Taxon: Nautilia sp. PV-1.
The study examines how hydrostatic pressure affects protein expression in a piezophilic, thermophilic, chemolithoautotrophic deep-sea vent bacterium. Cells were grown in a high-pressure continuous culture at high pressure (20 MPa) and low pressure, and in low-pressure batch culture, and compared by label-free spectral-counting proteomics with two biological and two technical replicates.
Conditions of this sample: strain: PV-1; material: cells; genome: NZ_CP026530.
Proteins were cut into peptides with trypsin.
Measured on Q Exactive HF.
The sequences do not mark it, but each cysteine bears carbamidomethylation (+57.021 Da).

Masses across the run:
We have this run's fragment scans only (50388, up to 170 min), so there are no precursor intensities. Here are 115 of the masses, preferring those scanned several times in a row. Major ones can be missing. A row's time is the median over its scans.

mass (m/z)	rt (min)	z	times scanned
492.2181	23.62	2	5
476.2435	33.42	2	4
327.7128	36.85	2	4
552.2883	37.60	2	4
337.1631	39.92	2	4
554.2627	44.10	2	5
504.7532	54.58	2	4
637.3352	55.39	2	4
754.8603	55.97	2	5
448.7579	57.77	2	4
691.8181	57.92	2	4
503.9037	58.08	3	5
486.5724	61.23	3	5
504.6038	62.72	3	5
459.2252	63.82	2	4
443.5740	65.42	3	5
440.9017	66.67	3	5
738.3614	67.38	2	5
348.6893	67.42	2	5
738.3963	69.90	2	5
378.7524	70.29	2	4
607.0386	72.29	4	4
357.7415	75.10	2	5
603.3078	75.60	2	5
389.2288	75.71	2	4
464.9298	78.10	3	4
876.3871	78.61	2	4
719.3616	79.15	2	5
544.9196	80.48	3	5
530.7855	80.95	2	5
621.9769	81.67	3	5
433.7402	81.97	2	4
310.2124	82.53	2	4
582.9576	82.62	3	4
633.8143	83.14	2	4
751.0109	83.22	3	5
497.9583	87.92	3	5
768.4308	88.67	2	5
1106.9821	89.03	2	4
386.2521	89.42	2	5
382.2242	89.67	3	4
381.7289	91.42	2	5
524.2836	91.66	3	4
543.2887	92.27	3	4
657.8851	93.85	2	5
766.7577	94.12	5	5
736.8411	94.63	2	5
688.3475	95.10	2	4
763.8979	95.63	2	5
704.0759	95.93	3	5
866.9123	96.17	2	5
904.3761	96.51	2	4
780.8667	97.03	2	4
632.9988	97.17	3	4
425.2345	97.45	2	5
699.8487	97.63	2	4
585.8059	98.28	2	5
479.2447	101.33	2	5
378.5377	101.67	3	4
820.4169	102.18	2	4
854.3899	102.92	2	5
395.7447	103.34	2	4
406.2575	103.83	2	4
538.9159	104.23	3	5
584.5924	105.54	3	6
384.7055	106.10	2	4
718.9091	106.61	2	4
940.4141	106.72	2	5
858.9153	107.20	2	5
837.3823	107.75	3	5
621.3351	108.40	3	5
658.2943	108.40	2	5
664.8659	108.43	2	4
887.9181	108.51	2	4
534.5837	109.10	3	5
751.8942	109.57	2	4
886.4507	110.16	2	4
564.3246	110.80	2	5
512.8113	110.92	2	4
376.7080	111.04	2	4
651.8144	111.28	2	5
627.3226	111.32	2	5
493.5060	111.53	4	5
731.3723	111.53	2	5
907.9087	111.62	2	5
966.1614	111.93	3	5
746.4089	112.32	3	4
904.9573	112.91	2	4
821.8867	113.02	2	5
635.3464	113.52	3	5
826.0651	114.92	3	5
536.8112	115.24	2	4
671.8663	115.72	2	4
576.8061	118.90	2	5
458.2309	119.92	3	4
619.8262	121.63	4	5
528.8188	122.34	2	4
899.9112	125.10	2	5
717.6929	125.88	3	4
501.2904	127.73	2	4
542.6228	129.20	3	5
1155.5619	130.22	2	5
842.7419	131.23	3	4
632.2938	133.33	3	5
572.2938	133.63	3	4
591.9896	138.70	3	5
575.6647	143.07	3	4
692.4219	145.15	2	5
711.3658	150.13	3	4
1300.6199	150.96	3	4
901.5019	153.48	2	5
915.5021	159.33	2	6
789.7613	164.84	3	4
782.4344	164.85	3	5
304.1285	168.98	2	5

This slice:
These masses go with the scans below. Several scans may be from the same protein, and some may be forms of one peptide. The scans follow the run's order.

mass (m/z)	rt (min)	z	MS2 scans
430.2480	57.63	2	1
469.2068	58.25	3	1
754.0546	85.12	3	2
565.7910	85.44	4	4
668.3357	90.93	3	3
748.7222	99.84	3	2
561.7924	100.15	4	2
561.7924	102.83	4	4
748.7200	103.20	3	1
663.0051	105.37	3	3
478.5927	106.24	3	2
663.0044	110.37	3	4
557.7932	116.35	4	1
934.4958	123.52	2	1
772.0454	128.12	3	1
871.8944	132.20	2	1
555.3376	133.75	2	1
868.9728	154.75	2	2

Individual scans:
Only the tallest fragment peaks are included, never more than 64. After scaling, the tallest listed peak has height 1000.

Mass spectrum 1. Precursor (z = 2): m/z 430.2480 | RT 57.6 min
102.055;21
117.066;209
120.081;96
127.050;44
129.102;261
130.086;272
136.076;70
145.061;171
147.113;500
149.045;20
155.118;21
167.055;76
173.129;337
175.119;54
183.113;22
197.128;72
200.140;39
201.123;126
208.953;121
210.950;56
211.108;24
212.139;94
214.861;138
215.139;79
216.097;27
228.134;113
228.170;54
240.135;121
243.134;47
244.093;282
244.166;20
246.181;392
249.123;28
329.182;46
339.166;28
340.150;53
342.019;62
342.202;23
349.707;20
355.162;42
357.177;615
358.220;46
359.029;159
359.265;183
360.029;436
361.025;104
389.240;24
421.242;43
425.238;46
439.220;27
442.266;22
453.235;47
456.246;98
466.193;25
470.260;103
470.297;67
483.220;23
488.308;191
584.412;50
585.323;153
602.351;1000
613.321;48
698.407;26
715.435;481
Putative peptide: GSLNEIVK (confident)
Source protein: Purine-binding chemotaxis protein chew (NAMH_0364, B9L828, Nautilia profundicola)
Peaks accounted for: 147.113 y1, 246.181 y2, 359.265 y3, 488.308 y4, 602.351 y5, 715.435 y6, 358.220 y6^2, 145.061 b2, 129.102 y1-H2O, 130.086 y1-NH3, 228.170 y2-H2O, 470.297 y4-H2O, 585.323 y5-NH3, 698.407 y6-NH3, 349.707 y6-NH3^2, 127.050 b2-H2O, 240.135 b3-H2O, 355.162 b4-NH3, 483.220 b5-H2O, 117.066 a2, 421.242 prec-H2O^2, 173.129 internal-SL-CO, 183.113 internal-SL-H2O, 200.140 internal-LN-CO, 201.123 internal-SL, 215.139 internal-EI-CO, 216.097 internal-NE-CO, 228.134 internal-LN, 243.134 internal-EI, 244.093 internal-NE, 339.166 internal-LNE-H2O, 342.202 internal-EIV, 357.177 internal-LNE, 456.246 internal-NEIV, 470.260 internal-LNEI, 102.055 immonium E

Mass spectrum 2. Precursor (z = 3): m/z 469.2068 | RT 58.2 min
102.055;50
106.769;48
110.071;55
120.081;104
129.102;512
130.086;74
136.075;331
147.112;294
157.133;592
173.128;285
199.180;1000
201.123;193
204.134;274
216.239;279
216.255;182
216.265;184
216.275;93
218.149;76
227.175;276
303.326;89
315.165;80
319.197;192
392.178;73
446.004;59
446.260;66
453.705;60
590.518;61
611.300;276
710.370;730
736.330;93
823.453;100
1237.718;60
Putative peptide: no reliable match

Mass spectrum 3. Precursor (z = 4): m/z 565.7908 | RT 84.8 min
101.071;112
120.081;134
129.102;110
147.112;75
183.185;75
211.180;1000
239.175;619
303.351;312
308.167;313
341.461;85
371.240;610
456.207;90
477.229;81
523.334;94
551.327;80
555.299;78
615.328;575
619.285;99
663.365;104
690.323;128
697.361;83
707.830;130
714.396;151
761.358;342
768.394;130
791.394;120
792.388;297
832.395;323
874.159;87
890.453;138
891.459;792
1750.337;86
Putative peptide: TRIPM[Oxidation]VQSGTIDIAAASM[Oxidation]THK (fairly confident)
Source protein: Extracellular solute-binding protein, family 3 (NAMH_0588, B9L8P6, Nautilia profundicola)
Peaks accounted for: 147.112 y1, 619.285 y5, 690.323 y6, 761.358 y7, 832.395 y8, 371.240 b3, 615.328 b5, 308.167 b5^2, 714.396 b6, 129.102 y1-H2O, 697.361 y7-CH4SO, 768.394 y8-CH4SO, 551.327 b5-CH4SO, 101.071 immonium Q

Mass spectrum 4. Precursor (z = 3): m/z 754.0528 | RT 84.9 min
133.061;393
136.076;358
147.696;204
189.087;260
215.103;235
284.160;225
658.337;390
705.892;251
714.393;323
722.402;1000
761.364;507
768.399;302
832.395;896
Same neutral mass as scan 3, in a different charge state and at about the same time. Shared peaks include that scan's b6, y7 and y8.
Putative peptide: TRIPM[Oxidation]VQSGTIDIAAASM[Oxidation]THK (tentative)
Source protein: Extracellular solute-binding protein, family 3 (NAMH_0588, B9L8P6, Nautilia profundicola), if the peptide is right
Peaks accounted for: 761.364 y7, 832.395 y8, 714.393 b6, 658.337 b12^2, 768.399 y8-CH4SO

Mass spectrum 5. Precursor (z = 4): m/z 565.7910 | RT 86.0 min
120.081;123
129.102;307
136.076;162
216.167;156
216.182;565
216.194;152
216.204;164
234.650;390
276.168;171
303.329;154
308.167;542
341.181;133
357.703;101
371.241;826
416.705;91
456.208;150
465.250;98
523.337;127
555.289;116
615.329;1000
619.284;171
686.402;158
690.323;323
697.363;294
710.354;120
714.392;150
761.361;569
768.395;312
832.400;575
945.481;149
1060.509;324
The same precursor as scan 3. Shared peaks include scan 3's b3, b5, b5^2, b6, y5, y6, y7 and y8.
Putative peptide: TRIPM[Oxidation]VQSGTIDIAAASM[Oxidation]THK (confident)
Source protein: Extracellular solute-binding protein, family 3 (NAMH_0588, B9L8P6, Nautilia profundicola)
Peaks accounted for: 619.284 y5, 690.323 y6, 761.361 y7, 832.400 y8, 416.705 y8^2, 945.481 y9, 1060.509 y10, 371.241 b3, 234.650 b4^2, 615.329 b5, 308.167 b5^2, 714.392 b6, 357.703 b6^2, 465.250 b8^2, 129.102 y1-H2O, 555.289 y5-CH4SO, 768.395 y8-CH4SO, 697.363 b6-NH3, 686.402 a6

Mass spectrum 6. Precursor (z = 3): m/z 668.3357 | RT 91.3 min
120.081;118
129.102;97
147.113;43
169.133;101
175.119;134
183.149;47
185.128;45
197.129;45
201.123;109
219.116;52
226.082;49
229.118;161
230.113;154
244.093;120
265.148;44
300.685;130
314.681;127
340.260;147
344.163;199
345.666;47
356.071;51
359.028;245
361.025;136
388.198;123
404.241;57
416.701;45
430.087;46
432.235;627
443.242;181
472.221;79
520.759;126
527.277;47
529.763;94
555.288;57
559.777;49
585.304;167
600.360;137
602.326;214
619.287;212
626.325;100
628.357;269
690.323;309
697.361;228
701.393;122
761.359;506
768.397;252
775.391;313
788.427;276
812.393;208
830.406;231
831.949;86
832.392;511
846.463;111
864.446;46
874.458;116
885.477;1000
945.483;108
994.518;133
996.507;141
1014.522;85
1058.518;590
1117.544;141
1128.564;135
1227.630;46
Compared with scan 3, this peptide measures about 257.15 Da lighter. The peaks in common include that scan's y1, y5, y6, y7 and y8.
Putative peptide: IPM[Oxidation]VQSGTIDIAAASM[Oxidation]THK (fairly confident)
Source protein: Extracellular solute-binding protein, family 3 (NAMH_0588, B9L8P6, Nautilia profundicola)
Peaks accounted for: 147.113 y1, 619.287 y5, 690.323 y6, 345.666 y6^2, 761.359 y7, 832.392 y8, 416.701 y8^2, 945.483 y9, 585.304 b5, 830.406 b8, 1058.518 b10, 129.102 y1-H2O, 555.288 y5-CH4SO, 626.325 y6-CH4SO, 697.361 y7-CH4SO, 768.397 y8-CH4SO, 996.507 y10-CH4SO, 812.393 b8-H2O, 994.518 b10-CH4SO, 183.149 a2, 230.113 internal-AAS, 344.163 internal-PM[Oxidation]V, 472.221 internal-PM[Oxidation]VQ

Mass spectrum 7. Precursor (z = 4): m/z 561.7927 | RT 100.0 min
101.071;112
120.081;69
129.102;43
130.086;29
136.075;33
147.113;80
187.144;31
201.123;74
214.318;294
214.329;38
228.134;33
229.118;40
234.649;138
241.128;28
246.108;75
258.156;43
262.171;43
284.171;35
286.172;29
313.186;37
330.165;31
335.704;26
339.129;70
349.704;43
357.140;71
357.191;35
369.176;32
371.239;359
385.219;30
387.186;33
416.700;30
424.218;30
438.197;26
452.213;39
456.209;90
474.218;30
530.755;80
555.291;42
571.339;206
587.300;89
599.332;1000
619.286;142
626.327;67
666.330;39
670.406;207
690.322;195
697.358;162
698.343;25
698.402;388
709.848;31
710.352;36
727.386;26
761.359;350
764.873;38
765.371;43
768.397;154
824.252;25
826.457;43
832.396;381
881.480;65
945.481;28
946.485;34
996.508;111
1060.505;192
Relative to scan 3, the neutral mass is about 15.99 Da lighter. Shared peaks include scan 3's b3, y1, y5, y6, y7 and y8. Moved by the same mass: scan 3's b5 to 599.332, b6 to 698.402.
Putative peptide: TRIPMVQSGTIDIAAASM[Oxidation]THK (confident)
Source protein: Extracellular solute-binding protein, family 3 (NAMH_0588, B9L8P6, Nautilia profundicola)
Peaks accounted for: 147.113 y1, 284.171 y2, 385.219 y3, 619.286 y5, 690.322 y6, 761.359 y7, 832.396 y8, 416.700 y8^2, 945.481 y9, 1060.505 y10, 530.755 y10^2, 587.300 y11^2, 666.330 y13^2, 709.848 y14^2, 258.156 b2, 371.239 b3, 234.649 b4^2, 599.332 b5, 698.402 b6, 349.704 b6^2, 826.457 b7, 129.102 y1-H2O, 130.086 y1-NH3, 555.291 y5-CH4SO, 626.327 y6-CH4SO, 697.358 y7-CH4SO, 768.397 y8-CH4SO, 881.480 y9-CH4SO, 996.508 y10-CH4SO, 764.873 y15-H2O^2, 765.371 y15-NH3^2, 241.128 b2-NH3, 571.339 a5, 670.406 a6, 201.123 internal-ID-CO, 228.134 internal-VQ, 229.118 internal-ID, 246.108 internal-SGT, 330.165 internal-TID, 387.186 internal-GTID, 101.071 immonium Q, 710.352 y14^2 iso1

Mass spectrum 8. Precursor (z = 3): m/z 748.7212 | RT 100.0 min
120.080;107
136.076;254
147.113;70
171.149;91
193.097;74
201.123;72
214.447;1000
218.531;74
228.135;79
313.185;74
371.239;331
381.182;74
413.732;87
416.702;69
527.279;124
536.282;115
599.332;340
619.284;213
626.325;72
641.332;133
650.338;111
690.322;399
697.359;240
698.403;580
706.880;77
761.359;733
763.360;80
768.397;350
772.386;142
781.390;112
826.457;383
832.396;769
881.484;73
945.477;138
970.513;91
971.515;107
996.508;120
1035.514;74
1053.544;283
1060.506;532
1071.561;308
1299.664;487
The same neutral mass as scan 7, at another charge and at about the same time. Shared peaks include that scan's y1, y5, y6, y7, y8, y8^2, y9 and y10.
Putative peptide: TRIPMVQSGTIDIAAASM[Oxidation]THK (confident)
Source protein: Extracellular solute-binding protein, family 3 (NAMH_0588, B9L8P6, Nautilia profundicola)
Peaks accounted for: 147.113 y1, 619.284 y5, 690.322 y6, 761.359 y7, 381.182 y7^2, 832.396 y8, 416.702 y8^2, 945.477 y9, 1060.506 y10, 371.239 b3, 599.332 b5, 698.403 b6, 826.457 b7, 413.732 b7^2, 970.513 b9, 1071.561 b10, 536.282 b10^2, 1299.664 b12, 650.338 b12^2, 706.880 b13^2, 626.325 y6-CH4SO, 697.359 y7-CH4SO, 768.397 y8-CH4SO, 881.484 y9-CH4SO, 996.508 y10-CH4SO, 1053.544 b10-H2O, 527.279 b10-H2O^2, 641.332 b12-H2O^2, 228.135 internal-VQ, 971.515 b9 iso1

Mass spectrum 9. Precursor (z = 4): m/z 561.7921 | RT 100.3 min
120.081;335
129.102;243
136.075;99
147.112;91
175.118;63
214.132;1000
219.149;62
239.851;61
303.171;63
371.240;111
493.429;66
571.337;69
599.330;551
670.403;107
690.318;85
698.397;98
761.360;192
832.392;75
The same precursor as scan 7 and at about the same time. The peaks in common include that scan's b3, b5, b6, y1, y6, y7 and y8.
Putative peptide: TRIPMVQSGTIDIAAASM[Oxidation]THK (fairly confident)
Source protein: Extracellular solute-binding protein, family 3 (NAMH_0588, B9L8P6, Nautilia profundicola)
Peaks accounted for: 147.112 y1, 690.318 y6, 761.360 y7, 832.392 y8, 371.240 b3, 599.330 b5, 698.397 b6, 129.102 y1-H2O, 571.337 a5, 670.403 a6

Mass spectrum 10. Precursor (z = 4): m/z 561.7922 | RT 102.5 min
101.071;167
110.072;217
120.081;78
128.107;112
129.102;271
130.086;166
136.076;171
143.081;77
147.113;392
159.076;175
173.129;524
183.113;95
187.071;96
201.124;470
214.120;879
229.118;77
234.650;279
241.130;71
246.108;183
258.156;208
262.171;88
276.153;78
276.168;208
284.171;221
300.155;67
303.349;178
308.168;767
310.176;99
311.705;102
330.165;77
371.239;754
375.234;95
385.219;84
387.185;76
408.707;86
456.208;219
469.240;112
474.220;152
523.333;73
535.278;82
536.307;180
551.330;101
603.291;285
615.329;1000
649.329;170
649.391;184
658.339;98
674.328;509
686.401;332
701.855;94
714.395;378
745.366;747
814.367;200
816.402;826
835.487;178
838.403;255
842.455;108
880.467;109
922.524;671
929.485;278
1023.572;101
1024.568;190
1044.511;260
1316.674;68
Same precursor as scan 7, but 2 min later. A modification may sit on another residue here, which would move the fragments between the two sites. The peaks in common include that scan's b2, b3, b4^2, y1, y2 and y3.
Putative peptide: TRIPM[Oxidation]VQSGTIDIAAASMTHK (confident)
Source protein: Extracellular solute-binding protein, family 3 (NAMH_0588, B9L8P6, Nautilia profundicola)
Peaks accounted for: 147.113 y1, 284.171 y2, 385.219 y3, 603.291 y5, 674.328 y6, 745.366 y7, 816.402 y8, 408.707 y8^2, 1044.511 y10, 701.855 y14^2, 258.156 b2, 371.239 b3, 234.650 b4^2, 615.329 b5, 308.168 b5^2, 714.395 b6, 842.455 b7, 929.485 b8, 658.339 b12^2, 129.102 y1-H2O, 130.086 y1-NH3, 241.130 b2-NH3, 551.330 b5-CH4SO, 535.278 b10-H2O^2, 649.329 b12-H2O^2, 686.401 a6, 143.081 internal-AA, 159.076 internal-GT, 201.124 internal-ID-CO, 214.120 internal-AAA, 229.118 internal-ID, 246.108 internal-SGT, 300.155 internal-DIA, 330.165 internal-TID, 387.185 internal-GTID, 101.071 immonium Q, 110.072 immonium H

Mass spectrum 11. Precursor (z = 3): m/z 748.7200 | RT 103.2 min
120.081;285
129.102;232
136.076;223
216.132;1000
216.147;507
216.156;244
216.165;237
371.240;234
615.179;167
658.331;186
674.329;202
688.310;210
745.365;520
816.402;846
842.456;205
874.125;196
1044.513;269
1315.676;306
Same neutral mass as scan 10, in a different charge state. Shared peaks include scan 10's b3, b7, b12^2, y6, y7, y8 and y10.
Putative peptide: TRIPM[Oxidation]VQSGTIDIAAASMTHK (fairly confident)
Source protein: Extracellular solute-binding protein, family 3 (NAMH_0588, B9L8P6, Nautilia profundicola)
Peaks accounted for: 674.329 y6, 745.365 y7, 816.402 y8, 1044.513 y10, 371.240 b3, 842.456 b7, 1315.676 b12, 658.331 b12^2, 129.102 y1-H2O

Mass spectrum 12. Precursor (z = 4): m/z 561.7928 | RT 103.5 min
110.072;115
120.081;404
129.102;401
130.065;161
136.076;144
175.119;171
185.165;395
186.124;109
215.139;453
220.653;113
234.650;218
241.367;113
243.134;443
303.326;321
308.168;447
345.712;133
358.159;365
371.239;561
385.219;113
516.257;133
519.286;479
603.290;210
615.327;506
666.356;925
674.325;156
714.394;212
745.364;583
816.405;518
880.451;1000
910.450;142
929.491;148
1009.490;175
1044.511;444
Same precursor as scan 7, but 4 min later. A modification may sit on another residue here, which would move the fragments between the two sites. The peaks in common include scan 7's b3, b4^2 and y3.
Putative peptide: TRIPM[Oxidation]VQSGTIDIAAASMTHK (confident)
Source protein: Extracellular solute-binding protein, family 3 (NAMH_0588, B9L8P6, Nautilia profundicola)
Peaks accounted for: 385.219 y3, 516.257 y4, 603.290 y5, 674.325 y6, 745.364 y7, 816.405 y8, 1044.511 y10, 371.239 b3, 186.124 b3^2, 234.650 b4^2, 615.327 b5, 308.168 b5^2, 714.394 b6, 929.491 b8, 129.102 y1-H2O, 215.139 internal-TI, 110.072 immonium H

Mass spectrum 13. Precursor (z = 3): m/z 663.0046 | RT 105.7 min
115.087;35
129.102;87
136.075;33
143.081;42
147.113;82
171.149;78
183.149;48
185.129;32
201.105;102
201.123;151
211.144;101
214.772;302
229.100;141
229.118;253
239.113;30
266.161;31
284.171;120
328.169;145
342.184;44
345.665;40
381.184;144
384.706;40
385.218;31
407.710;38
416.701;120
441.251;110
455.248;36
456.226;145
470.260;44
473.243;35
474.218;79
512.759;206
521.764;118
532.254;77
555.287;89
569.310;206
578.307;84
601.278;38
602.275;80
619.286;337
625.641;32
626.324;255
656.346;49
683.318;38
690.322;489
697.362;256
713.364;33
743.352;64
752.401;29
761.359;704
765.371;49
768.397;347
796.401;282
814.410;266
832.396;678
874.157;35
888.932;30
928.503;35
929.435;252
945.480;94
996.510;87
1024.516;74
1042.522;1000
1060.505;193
Relative to scan 6, the neutral mass is about 15.99 Da lighter. The peaks in common include scan 6's y1, y5, y6, y6^2, y7, y8, y8^2 and y9. Shifted by that mass: that scan's b5 to 569.310, b8 to 814.410, b10 to 1042.522.
Putative peptide: IPMVQSGTIDIAAASM[Oxidation]THK (fairly confident); or PIMVQSGTIDIAAASM[Oxidation]THK (doubtful)
The peaks leave doubt about the order of one residue pair.
Source protein: Extracellular solute-binding protein, family 3 (NAMH_0588, B9L8P6, Nautilia profundicola)
Peaks accounted for under the best match: 147.113 y1, 284.171 y2, 385.218 y3, 532.254 y4, 619.286 y5, 690.322 y6, 345.665 y6^2, 761.359 y7, 381.184 y7^2, 832.396 y8, 416.701 y8^2, 945.480 y9, 473.243 y9^2, 1060.505 y10, 888.932 y17^2, 211.144 b2, 342.184 b3, 441.251 b4, 569.310 b5, 656.346 b6, 713.364 b7, 814.410 b8, 1042.522 b10, 129.102 y1-H2O, 266.161 y2-H2O, 555.287 y5-CH4SO, 601.278 y5-H2O, 626.324 y6-CH4SO, 697.362 y7-CH4SO, 743.352 y7-H2O, 768.397 y8-CH4SO, 384.706 y8-CH4SO^2, 996.510 y10-CH4SO, 765.371 y15-NH3^2, 796.401 b8-H2O, 1024.516 b10-H2O, 183.149 a2, 115.087 internal-AA-CO, 143.081 internal-AA, 185.129 internal-IA, 201.105 internal-PM-CO, 201.123 internal-ID-CO, 229.100 internal-PM, 229.118 internal-ID, 239.113 internal-TH, 328.169 internal-PMV, 456.226 internal-PMVQ

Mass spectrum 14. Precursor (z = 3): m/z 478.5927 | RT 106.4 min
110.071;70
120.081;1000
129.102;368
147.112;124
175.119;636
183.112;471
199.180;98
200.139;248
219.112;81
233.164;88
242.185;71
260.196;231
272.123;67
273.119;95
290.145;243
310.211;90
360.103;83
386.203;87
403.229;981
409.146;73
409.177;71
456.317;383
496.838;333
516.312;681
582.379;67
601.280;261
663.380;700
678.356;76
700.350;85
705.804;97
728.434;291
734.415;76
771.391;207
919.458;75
Putative peptide: IKN[Deamidated]EDVAFIIDR (fairly confident)
Source protein: Purine-binding chemotaxis protein chew (NAMH_0364, B9L828, Nautilia profundicola)
Peaks accounted for: 175.119 y1, 290.145 y2, 403.229 y3, 516.312 y4, 663.380 y5, 734.415 y6, 242.185 b2, 601.280 b5, 700.350 b6, 771.391 b7, 273.119 y2-NH3, 219.112 internal-AF, 360.103 internal-N[Deamidated]ED, 120.081 immonium F

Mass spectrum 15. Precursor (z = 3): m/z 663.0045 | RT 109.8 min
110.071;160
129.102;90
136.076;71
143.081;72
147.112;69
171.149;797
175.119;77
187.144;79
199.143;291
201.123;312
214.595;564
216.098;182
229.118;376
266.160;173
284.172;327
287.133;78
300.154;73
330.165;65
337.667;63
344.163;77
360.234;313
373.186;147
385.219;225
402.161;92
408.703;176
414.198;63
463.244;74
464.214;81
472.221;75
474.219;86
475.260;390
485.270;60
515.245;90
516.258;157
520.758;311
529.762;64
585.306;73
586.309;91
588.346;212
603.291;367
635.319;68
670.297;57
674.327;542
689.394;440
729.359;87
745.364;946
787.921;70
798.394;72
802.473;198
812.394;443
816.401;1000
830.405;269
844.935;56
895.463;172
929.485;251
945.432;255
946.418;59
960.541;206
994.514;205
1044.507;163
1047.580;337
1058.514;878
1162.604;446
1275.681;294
Same precursor as scan 13, but 4 min later. A modification may sit on another residue here, which would move the fragments between the two sites. The peaks in common include scan 13's y1, y2 and y3.
Putative peptide: IPM[Oxidation]VQSGTIDIAAASMTHK (confident)
Source protein: Extracellular solute-binding protein, family 3 (NAMH_0588, B9L8P6, Nautilia profundicola)
Peaks accounted for: 147.112 y1, 284.172 y2, 385.219 y3, 516.258 y4, 603.291 y5, 674.327 y6, 337.667 y6^2, 745.364 y7, 373.186 y7^2, 816.401 y8, 408.703 y8^2, 929.485 y9, 1044.507 y10, 585.306 b5, 729.359 b7, 830.405 b8, 1058.514 b10, 129.102 y1-H2O, 266.160 y2-H2O, 798.394 y8-H2O, 812.394 b8-H2O, 994.514 b10-CH4SO, 143.081 internal-AA, 201.123 internal-ID-CO, 216.098 internal-QS, 229.118 internal-ID, 300.154 internal-DIA, 330.165 internal-TID, 344.163 internal-PM[Oxidation]V, 472.221 internal-PM[Oxidation]VQ, 110.071 immonium H

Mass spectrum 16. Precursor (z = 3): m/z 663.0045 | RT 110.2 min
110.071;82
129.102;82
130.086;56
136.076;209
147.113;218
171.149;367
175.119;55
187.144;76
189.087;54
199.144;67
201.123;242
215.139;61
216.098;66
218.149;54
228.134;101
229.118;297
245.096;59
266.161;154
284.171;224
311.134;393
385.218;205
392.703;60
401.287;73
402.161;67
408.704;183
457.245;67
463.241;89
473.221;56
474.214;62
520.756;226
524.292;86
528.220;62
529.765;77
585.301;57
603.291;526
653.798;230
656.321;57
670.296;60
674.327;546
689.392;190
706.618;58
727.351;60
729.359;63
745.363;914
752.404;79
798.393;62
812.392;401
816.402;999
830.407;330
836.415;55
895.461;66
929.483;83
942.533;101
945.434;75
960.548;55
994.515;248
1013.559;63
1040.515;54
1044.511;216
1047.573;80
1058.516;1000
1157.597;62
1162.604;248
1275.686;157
Same precursor as scan 15 and at about the same time. The peaks in common include that scan's y3, y5, y6, y7, y8, y8^2, y9 and y10.
Putative peptide: IPM[Oxidation]VQSGTIDIAAASMTHK (confident)
Source protein: Extracellular solute-binding protein, family 3 (NAMH_0588, B9L8P6, Nautilia profundicola)
Peaks accounted for: 147.113 y1, 284.171 y2, 385.218 y3, 603.291 y5, 674.327 y6, 745.363 y7, 816.402 y8, 408.704 y8^2, 929.483 y9, 1044.511 y10, 1157.597 y11, 457.245 b4, 585.301 b5, 729.359 b7, 830.407 b8, 1058.516 b10, 129.102 y1-H2O, 130.086 y1-NH3, 266.161 y2-H2O, 656.321 y6-H2O, 727.351 y7-H2O, 798.393 y8-H2O, 812.392 b8-H2O, 994.515 b10-CH4SO, 1040.515 b10-H2O, 187.144 internal-TI-CO, 201.123 internal-ID-CO, 215.139 internal-TI, 216.098 internal-QS, 228.134 internal-VQ, 229.118 internal-ID, 245.096 internal-PM[Oxidation], 110.071 immonium H

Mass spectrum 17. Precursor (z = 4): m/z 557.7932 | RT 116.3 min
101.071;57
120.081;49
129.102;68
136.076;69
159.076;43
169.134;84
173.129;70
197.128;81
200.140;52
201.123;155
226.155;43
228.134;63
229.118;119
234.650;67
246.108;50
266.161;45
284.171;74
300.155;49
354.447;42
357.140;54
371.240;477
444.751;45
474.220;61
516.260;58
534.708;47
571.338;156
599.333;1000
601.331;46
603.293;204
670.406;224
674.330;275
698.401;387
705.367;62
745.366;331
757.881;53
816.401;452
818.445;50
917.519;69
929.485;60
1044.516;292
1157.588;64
Compared with scan 11, the neutral mass is about 15.99 Da lighter. The peaks in common include scan 11's b3, y6, y7, y8 and y10.
Putative peptide: TRIPMVQSGTIDIAAASMTHK (confident)
Source protein: Extracellular solute-binding protein, family 3 (NAMH_0588, B9L8P6, Nautilia profundicola)
Peaks accounted for: 284.171 y2, 516.260 y4, 603.293 y5, 674.330 y6, 745.366 y7, 816.401 y8, 929.485 y9, 1044.516 y10, 1157.588 y11, 371.240 b3, 234.650 b4^2, 599.333 b5, 698.401 b6, 129.102 y1-H2O, 266.161 y2-H2O, 571.338 a5, 670.406 a6, 159.076 internal-GT, 200.140 internal-VQ-CO, 201.123 internal-ID-CO, 228.134 internal-VQ, 229.118 internal-ID, 246.108 internal-SGT, 300.155 internal-DIA, 101.071 immonium Q

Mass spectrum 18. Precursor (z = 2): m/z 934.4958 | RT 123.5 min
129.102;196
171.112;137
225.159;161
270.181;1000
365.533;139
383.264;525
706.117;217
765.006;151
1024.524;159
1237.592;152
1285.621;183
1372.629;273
Putative peptide: AVVILSGGM[Oxidation]DSTTAAFIAK (fairly confident)
Source protein: 7-cyano-7-deazaguanine synthase (queC, B9L986, Nautilia profundicola)
Peaks accounted for: 1024.524 y10, 1285.621 y13, 1372.629 y14, 171.112 b2, 270.181 b3, 383.264 b4, 129.102 y1-H2O

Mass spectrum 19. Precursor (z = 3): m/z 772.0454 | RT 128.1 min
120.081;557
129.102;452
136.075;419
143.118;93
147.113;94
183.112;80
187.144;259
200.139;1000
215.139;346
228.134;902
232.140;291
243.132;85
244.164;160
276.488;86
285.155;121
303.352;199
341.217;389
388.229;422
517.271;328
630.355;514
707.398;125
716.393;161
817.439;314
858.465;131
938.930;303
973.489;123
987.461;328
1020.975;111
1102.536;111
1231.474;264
Putative peptide: NILPPPDTYSNEDDIIEGVGR (confident)
Source protein: Purine-binding chemotaxis protein chew (NAMH_0364, B9L828, Nautilia profundicola)
Peaks accounted for: 232.140 y2, 388.229 y4, 517.271 y5, 630.355 y6, 858.465 y8, 973.489 y9, 1102.536 y10, 938.930 y17^2, 987.461 y18^2, 228.134 b2, 341.217 b3, 200.139 a2, 215.139 internal-IE-CO, 243.132 internal-IE, 136.075 immonium Y

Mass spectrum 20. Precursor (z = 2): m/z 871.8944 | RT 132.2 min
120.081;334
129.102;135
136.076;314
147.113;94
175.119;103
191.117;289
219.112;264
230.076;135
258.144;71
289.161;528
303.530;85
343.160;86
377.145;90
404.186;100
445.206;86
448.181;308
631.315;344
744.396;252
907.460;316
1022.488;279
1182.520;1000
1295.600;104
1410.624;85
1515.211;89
Putative peptide: AFNDICDYLNLDNR (confident)
Source protein: 7-cyano-7-deazaguanine synthase (queC, B9L986, Nautilia profundicola)
Peaks accounted for: 175.119 y1, 289.161 y2, 404.186 y3, 631.315 y5, 744.396 y6, 907.460 y7, 1022.488 y8, 1182.520 y9, 1295.600 y10, 1410.624 y11, 219.112 b2, 448.181 b4, 191.117 a2, 230.076 internal-ND, 343.160 internal-NDI, 377.145 internal-FND, 120.081 immonium F, 136.076 immonium Y

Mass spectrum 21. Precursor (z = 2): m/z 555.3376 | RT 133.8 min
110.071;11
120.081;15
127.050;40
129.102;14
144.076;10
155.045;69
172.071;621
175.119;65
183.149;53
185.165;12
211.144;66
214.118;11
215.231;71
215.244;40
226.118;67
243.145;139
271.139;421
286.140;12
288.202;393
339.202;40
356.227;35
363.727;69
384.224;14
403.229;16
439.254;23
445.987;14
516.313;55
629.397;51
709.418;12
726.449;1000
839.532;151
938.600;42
Putative peptide: GNVLPLIDLR (confident)
Source protein: Purine-binding chemotaxis protein chew (NAMH_0364, B9L828, Nautilia profundicola)
Peaks accounted for: 175.119 y1, 288.202 y2, 403.229 y3, 516.313 y4, 629.397 y5, 726.449 y6, 363.727 y6^2, 839.532 y7, 938.600 y8, 172.071 b2, 271.139 b3, 384.224 b4, 709.418 y6-NH3, 155.045 b2-NH3, 144.076 a2, 243.145 a3, 356.227 a4, 183.149 internal-LP-CO, 211.144 internal-LP, 214.118 internal-NV, 439.254 internal-PLID

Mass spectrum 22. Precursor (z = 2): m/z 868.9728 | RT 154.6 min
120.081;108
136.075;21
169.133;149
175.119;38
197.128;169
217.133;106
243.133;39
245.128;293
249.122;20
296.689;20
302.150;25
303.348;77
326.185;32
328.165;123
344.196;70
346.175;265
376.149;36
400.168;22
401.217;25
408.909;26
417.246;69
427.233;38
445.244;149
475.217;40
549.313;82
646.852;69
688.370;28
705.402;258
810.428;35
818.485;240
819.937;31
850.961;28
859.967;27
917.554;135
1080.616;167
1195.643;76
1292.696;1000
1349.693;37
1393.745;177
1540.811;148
Putative peptide: VPFTPDYVLGVFNLR (confident)
Source protein: Purine-binding chemotaxis protein chew (NAMH_0364, B9L828, Nautilia profundicola)
Peaks accounted for: 175.119 y1, 549.313 y4, 705.402 y6, 818.485 y7, 917.554 y8, 1080.616 y9, 1195.643 y10, 1292.696 y11, 646.852 y11^2, 1393.745 y12, 1540.811 y13, 197.128 b2, 344.196 b3, 445.244 b4, 688.370 y6-NH3, 810.428 y14-H2O^2, 326.185 b3-H2O, 427.233 b4-H2O, 169.133 a2, 417.246 a4, 859.967 prec-H2O^2, 217.133 internal-PF-CO, 245.128 internal-PF, 249.122 internal-FT, 328.165 internal-PFT-H2O, 346.175 internal-PFT, 376.149 internal-PDY, 475.217 internal-PDYV, 120.081 immonium F, 136.075 immonium Y

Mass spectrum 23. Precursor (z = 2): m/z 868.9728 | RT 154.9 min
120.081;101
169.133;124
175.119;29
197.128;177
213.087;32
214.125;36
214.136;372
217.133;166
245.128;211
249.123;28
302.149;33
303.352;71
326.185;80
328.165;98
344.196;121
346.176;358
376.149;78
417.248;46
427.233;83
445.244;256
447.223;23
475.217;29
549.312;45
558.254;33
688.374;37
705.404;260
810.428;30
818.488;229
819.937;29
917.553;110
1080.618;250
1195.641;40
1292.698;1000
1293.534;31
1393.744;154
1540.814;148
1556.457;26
The same precursor as scan 22 and at about the same time. The peaks in common include scan 22's y6, y7, y8, y9, y10, y11, y12 and y13.
Putative peptide: VPFTPDYVLGVFNLR (confident)
Source protein: Purine-binding chemotaxis protein chew (NAMH_0364, B9L828, Nautilia profundicola)
Peaks accounted for: 175.119 y1, 549.312 y4, 705.404 y6, 818.488 y7, 917.553 y8, 1080.618 y9, 1195.641 y10, 1292.698 y11, 1393.744 y12, 1540.814 y13, 197.128 b2, 344.196 b3, 445.244 b4, 688.374 y6-NH3, 810.428 y14-H2O^2, 326.185 b3-H2O, 427.233 b4-H2O, 169.133 a2, 417.248 a4, 213.087 internal-PD, 217.133 internal-PF-CO, 245.128 internal-PF, 249.123 internal-FT, 328.165 internal-PFT-H2O, 346.176 internal-PFT, 376.149 internal-PDY, 475.217 internal-PDYV, 558.254 internal-PFTPD, 120.081 immonium F

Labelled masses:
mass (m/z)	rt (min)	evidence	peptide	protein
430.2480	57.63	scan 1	GSLNEIVK	Purine-binding chemotaxis protein chew (B9L828)
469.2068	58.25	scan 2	unknown	-
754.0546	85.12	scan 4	TRIPM[Oxidation]VQSGTIDIAAASM[Oxidation]THK (uncertain)	Extracellular solute-binding protein, family 3 (B9L8P6), if the peptide is right
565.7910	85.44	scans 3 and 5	TRIPM[Oxidation]VQSGTIDIAAASM[Oxidation]THK	Extracellular solute-binding protein, family 3 (B9L8P6)
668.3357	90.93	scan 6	IPM[Oxidation]VQSGTIDIAAASM[Oxidation]THK	Extracellular solute-binding protein, family 3 (B9L8P6)
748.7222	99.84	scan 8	TRIPMVQSGTIDIAAASM[Oxidation]THK	Extracellular solute-binding protein, family 3 (B9L8P6)
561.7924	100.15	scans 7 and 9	TRIPMVQSGTIDIAAASM[Oxidation]THK	Extracellular solute-binding protein, family 3 (B9L8P6)
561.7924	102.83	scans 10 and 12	TRIPM[Oxidation]VQSGTIDIAAASMTHK	Extracellular solute-binding protein, family 3 (B9L8P6)
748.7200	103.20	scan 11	TRIPM[Oxidation]VQSGTIDIAAASMTHK	Extracellular solute-binding protein, family 3 (B9L8P6)
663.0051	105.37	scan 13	IPMVQSGTIDIAAASM[Oxidation]THK	Extracellular solute-binding protein, family 3 (B9L8P6)
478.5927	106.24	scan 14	IKN[Deamidated]EDVAFIIDR	Purine-binding chemotaxis protein chew (B9L828)
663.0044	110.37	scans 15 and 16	IPM[Oxidation]VQSGTIDIAAASMTHK	Extracellular solute-binding protein, family 3 (B9L8P6)
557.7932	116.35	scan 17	TRIPMVQSGTIDIAAASMTHK	Extracellular solute-binding protein, family 3 (B9L8P6)
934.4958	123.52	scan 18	AVVILSGGM[Oxidation]DSTTAAFIAK	queC
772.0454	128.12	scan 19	NILPPPDTYSNEDDIIEGVGR	Purine-binding chemotaxis protein chew (B9L828)
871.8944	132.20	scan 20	AFNDICDYLNLDNR	queC
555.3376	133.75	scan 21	GNVLPLIDLR	Purine-binding chemotaxis protein chew (B9L828)
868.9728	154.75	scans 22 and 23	VPFTPDYVLGVFNLR	Purine-binding chemotaxis protein chew (B9L828)

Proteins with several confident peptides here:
- Scans 1, 14, 19, 21, 22 and 23: 5 peptides of Purine-binding chemotaxis protein chew (NAMH_0364, B9L828, Nautilia profundicola). These scans cover residues 2-9, 58-82, 103-114 and 125-145 of its 172 residues.
- Scans 3, 5, 6, 7, 8, 9, 10, 11, 12, 13, 15, 16 and 17: 2 peptides of Extracellular solute-binding protein, family 3 (NAMH_0588, B9L8P6, Nautilia profundicola). These scans cover residues 80-100 of its 260 residues. Scan 4 may belong here too.
- Scans 18 and 20: 2 peptides of 7-cyano-7-deazaguanine synthase (queC, B9L986, Nautilia profundicola). These scans cover residues 4-22 and 46-59 of its 222 residues.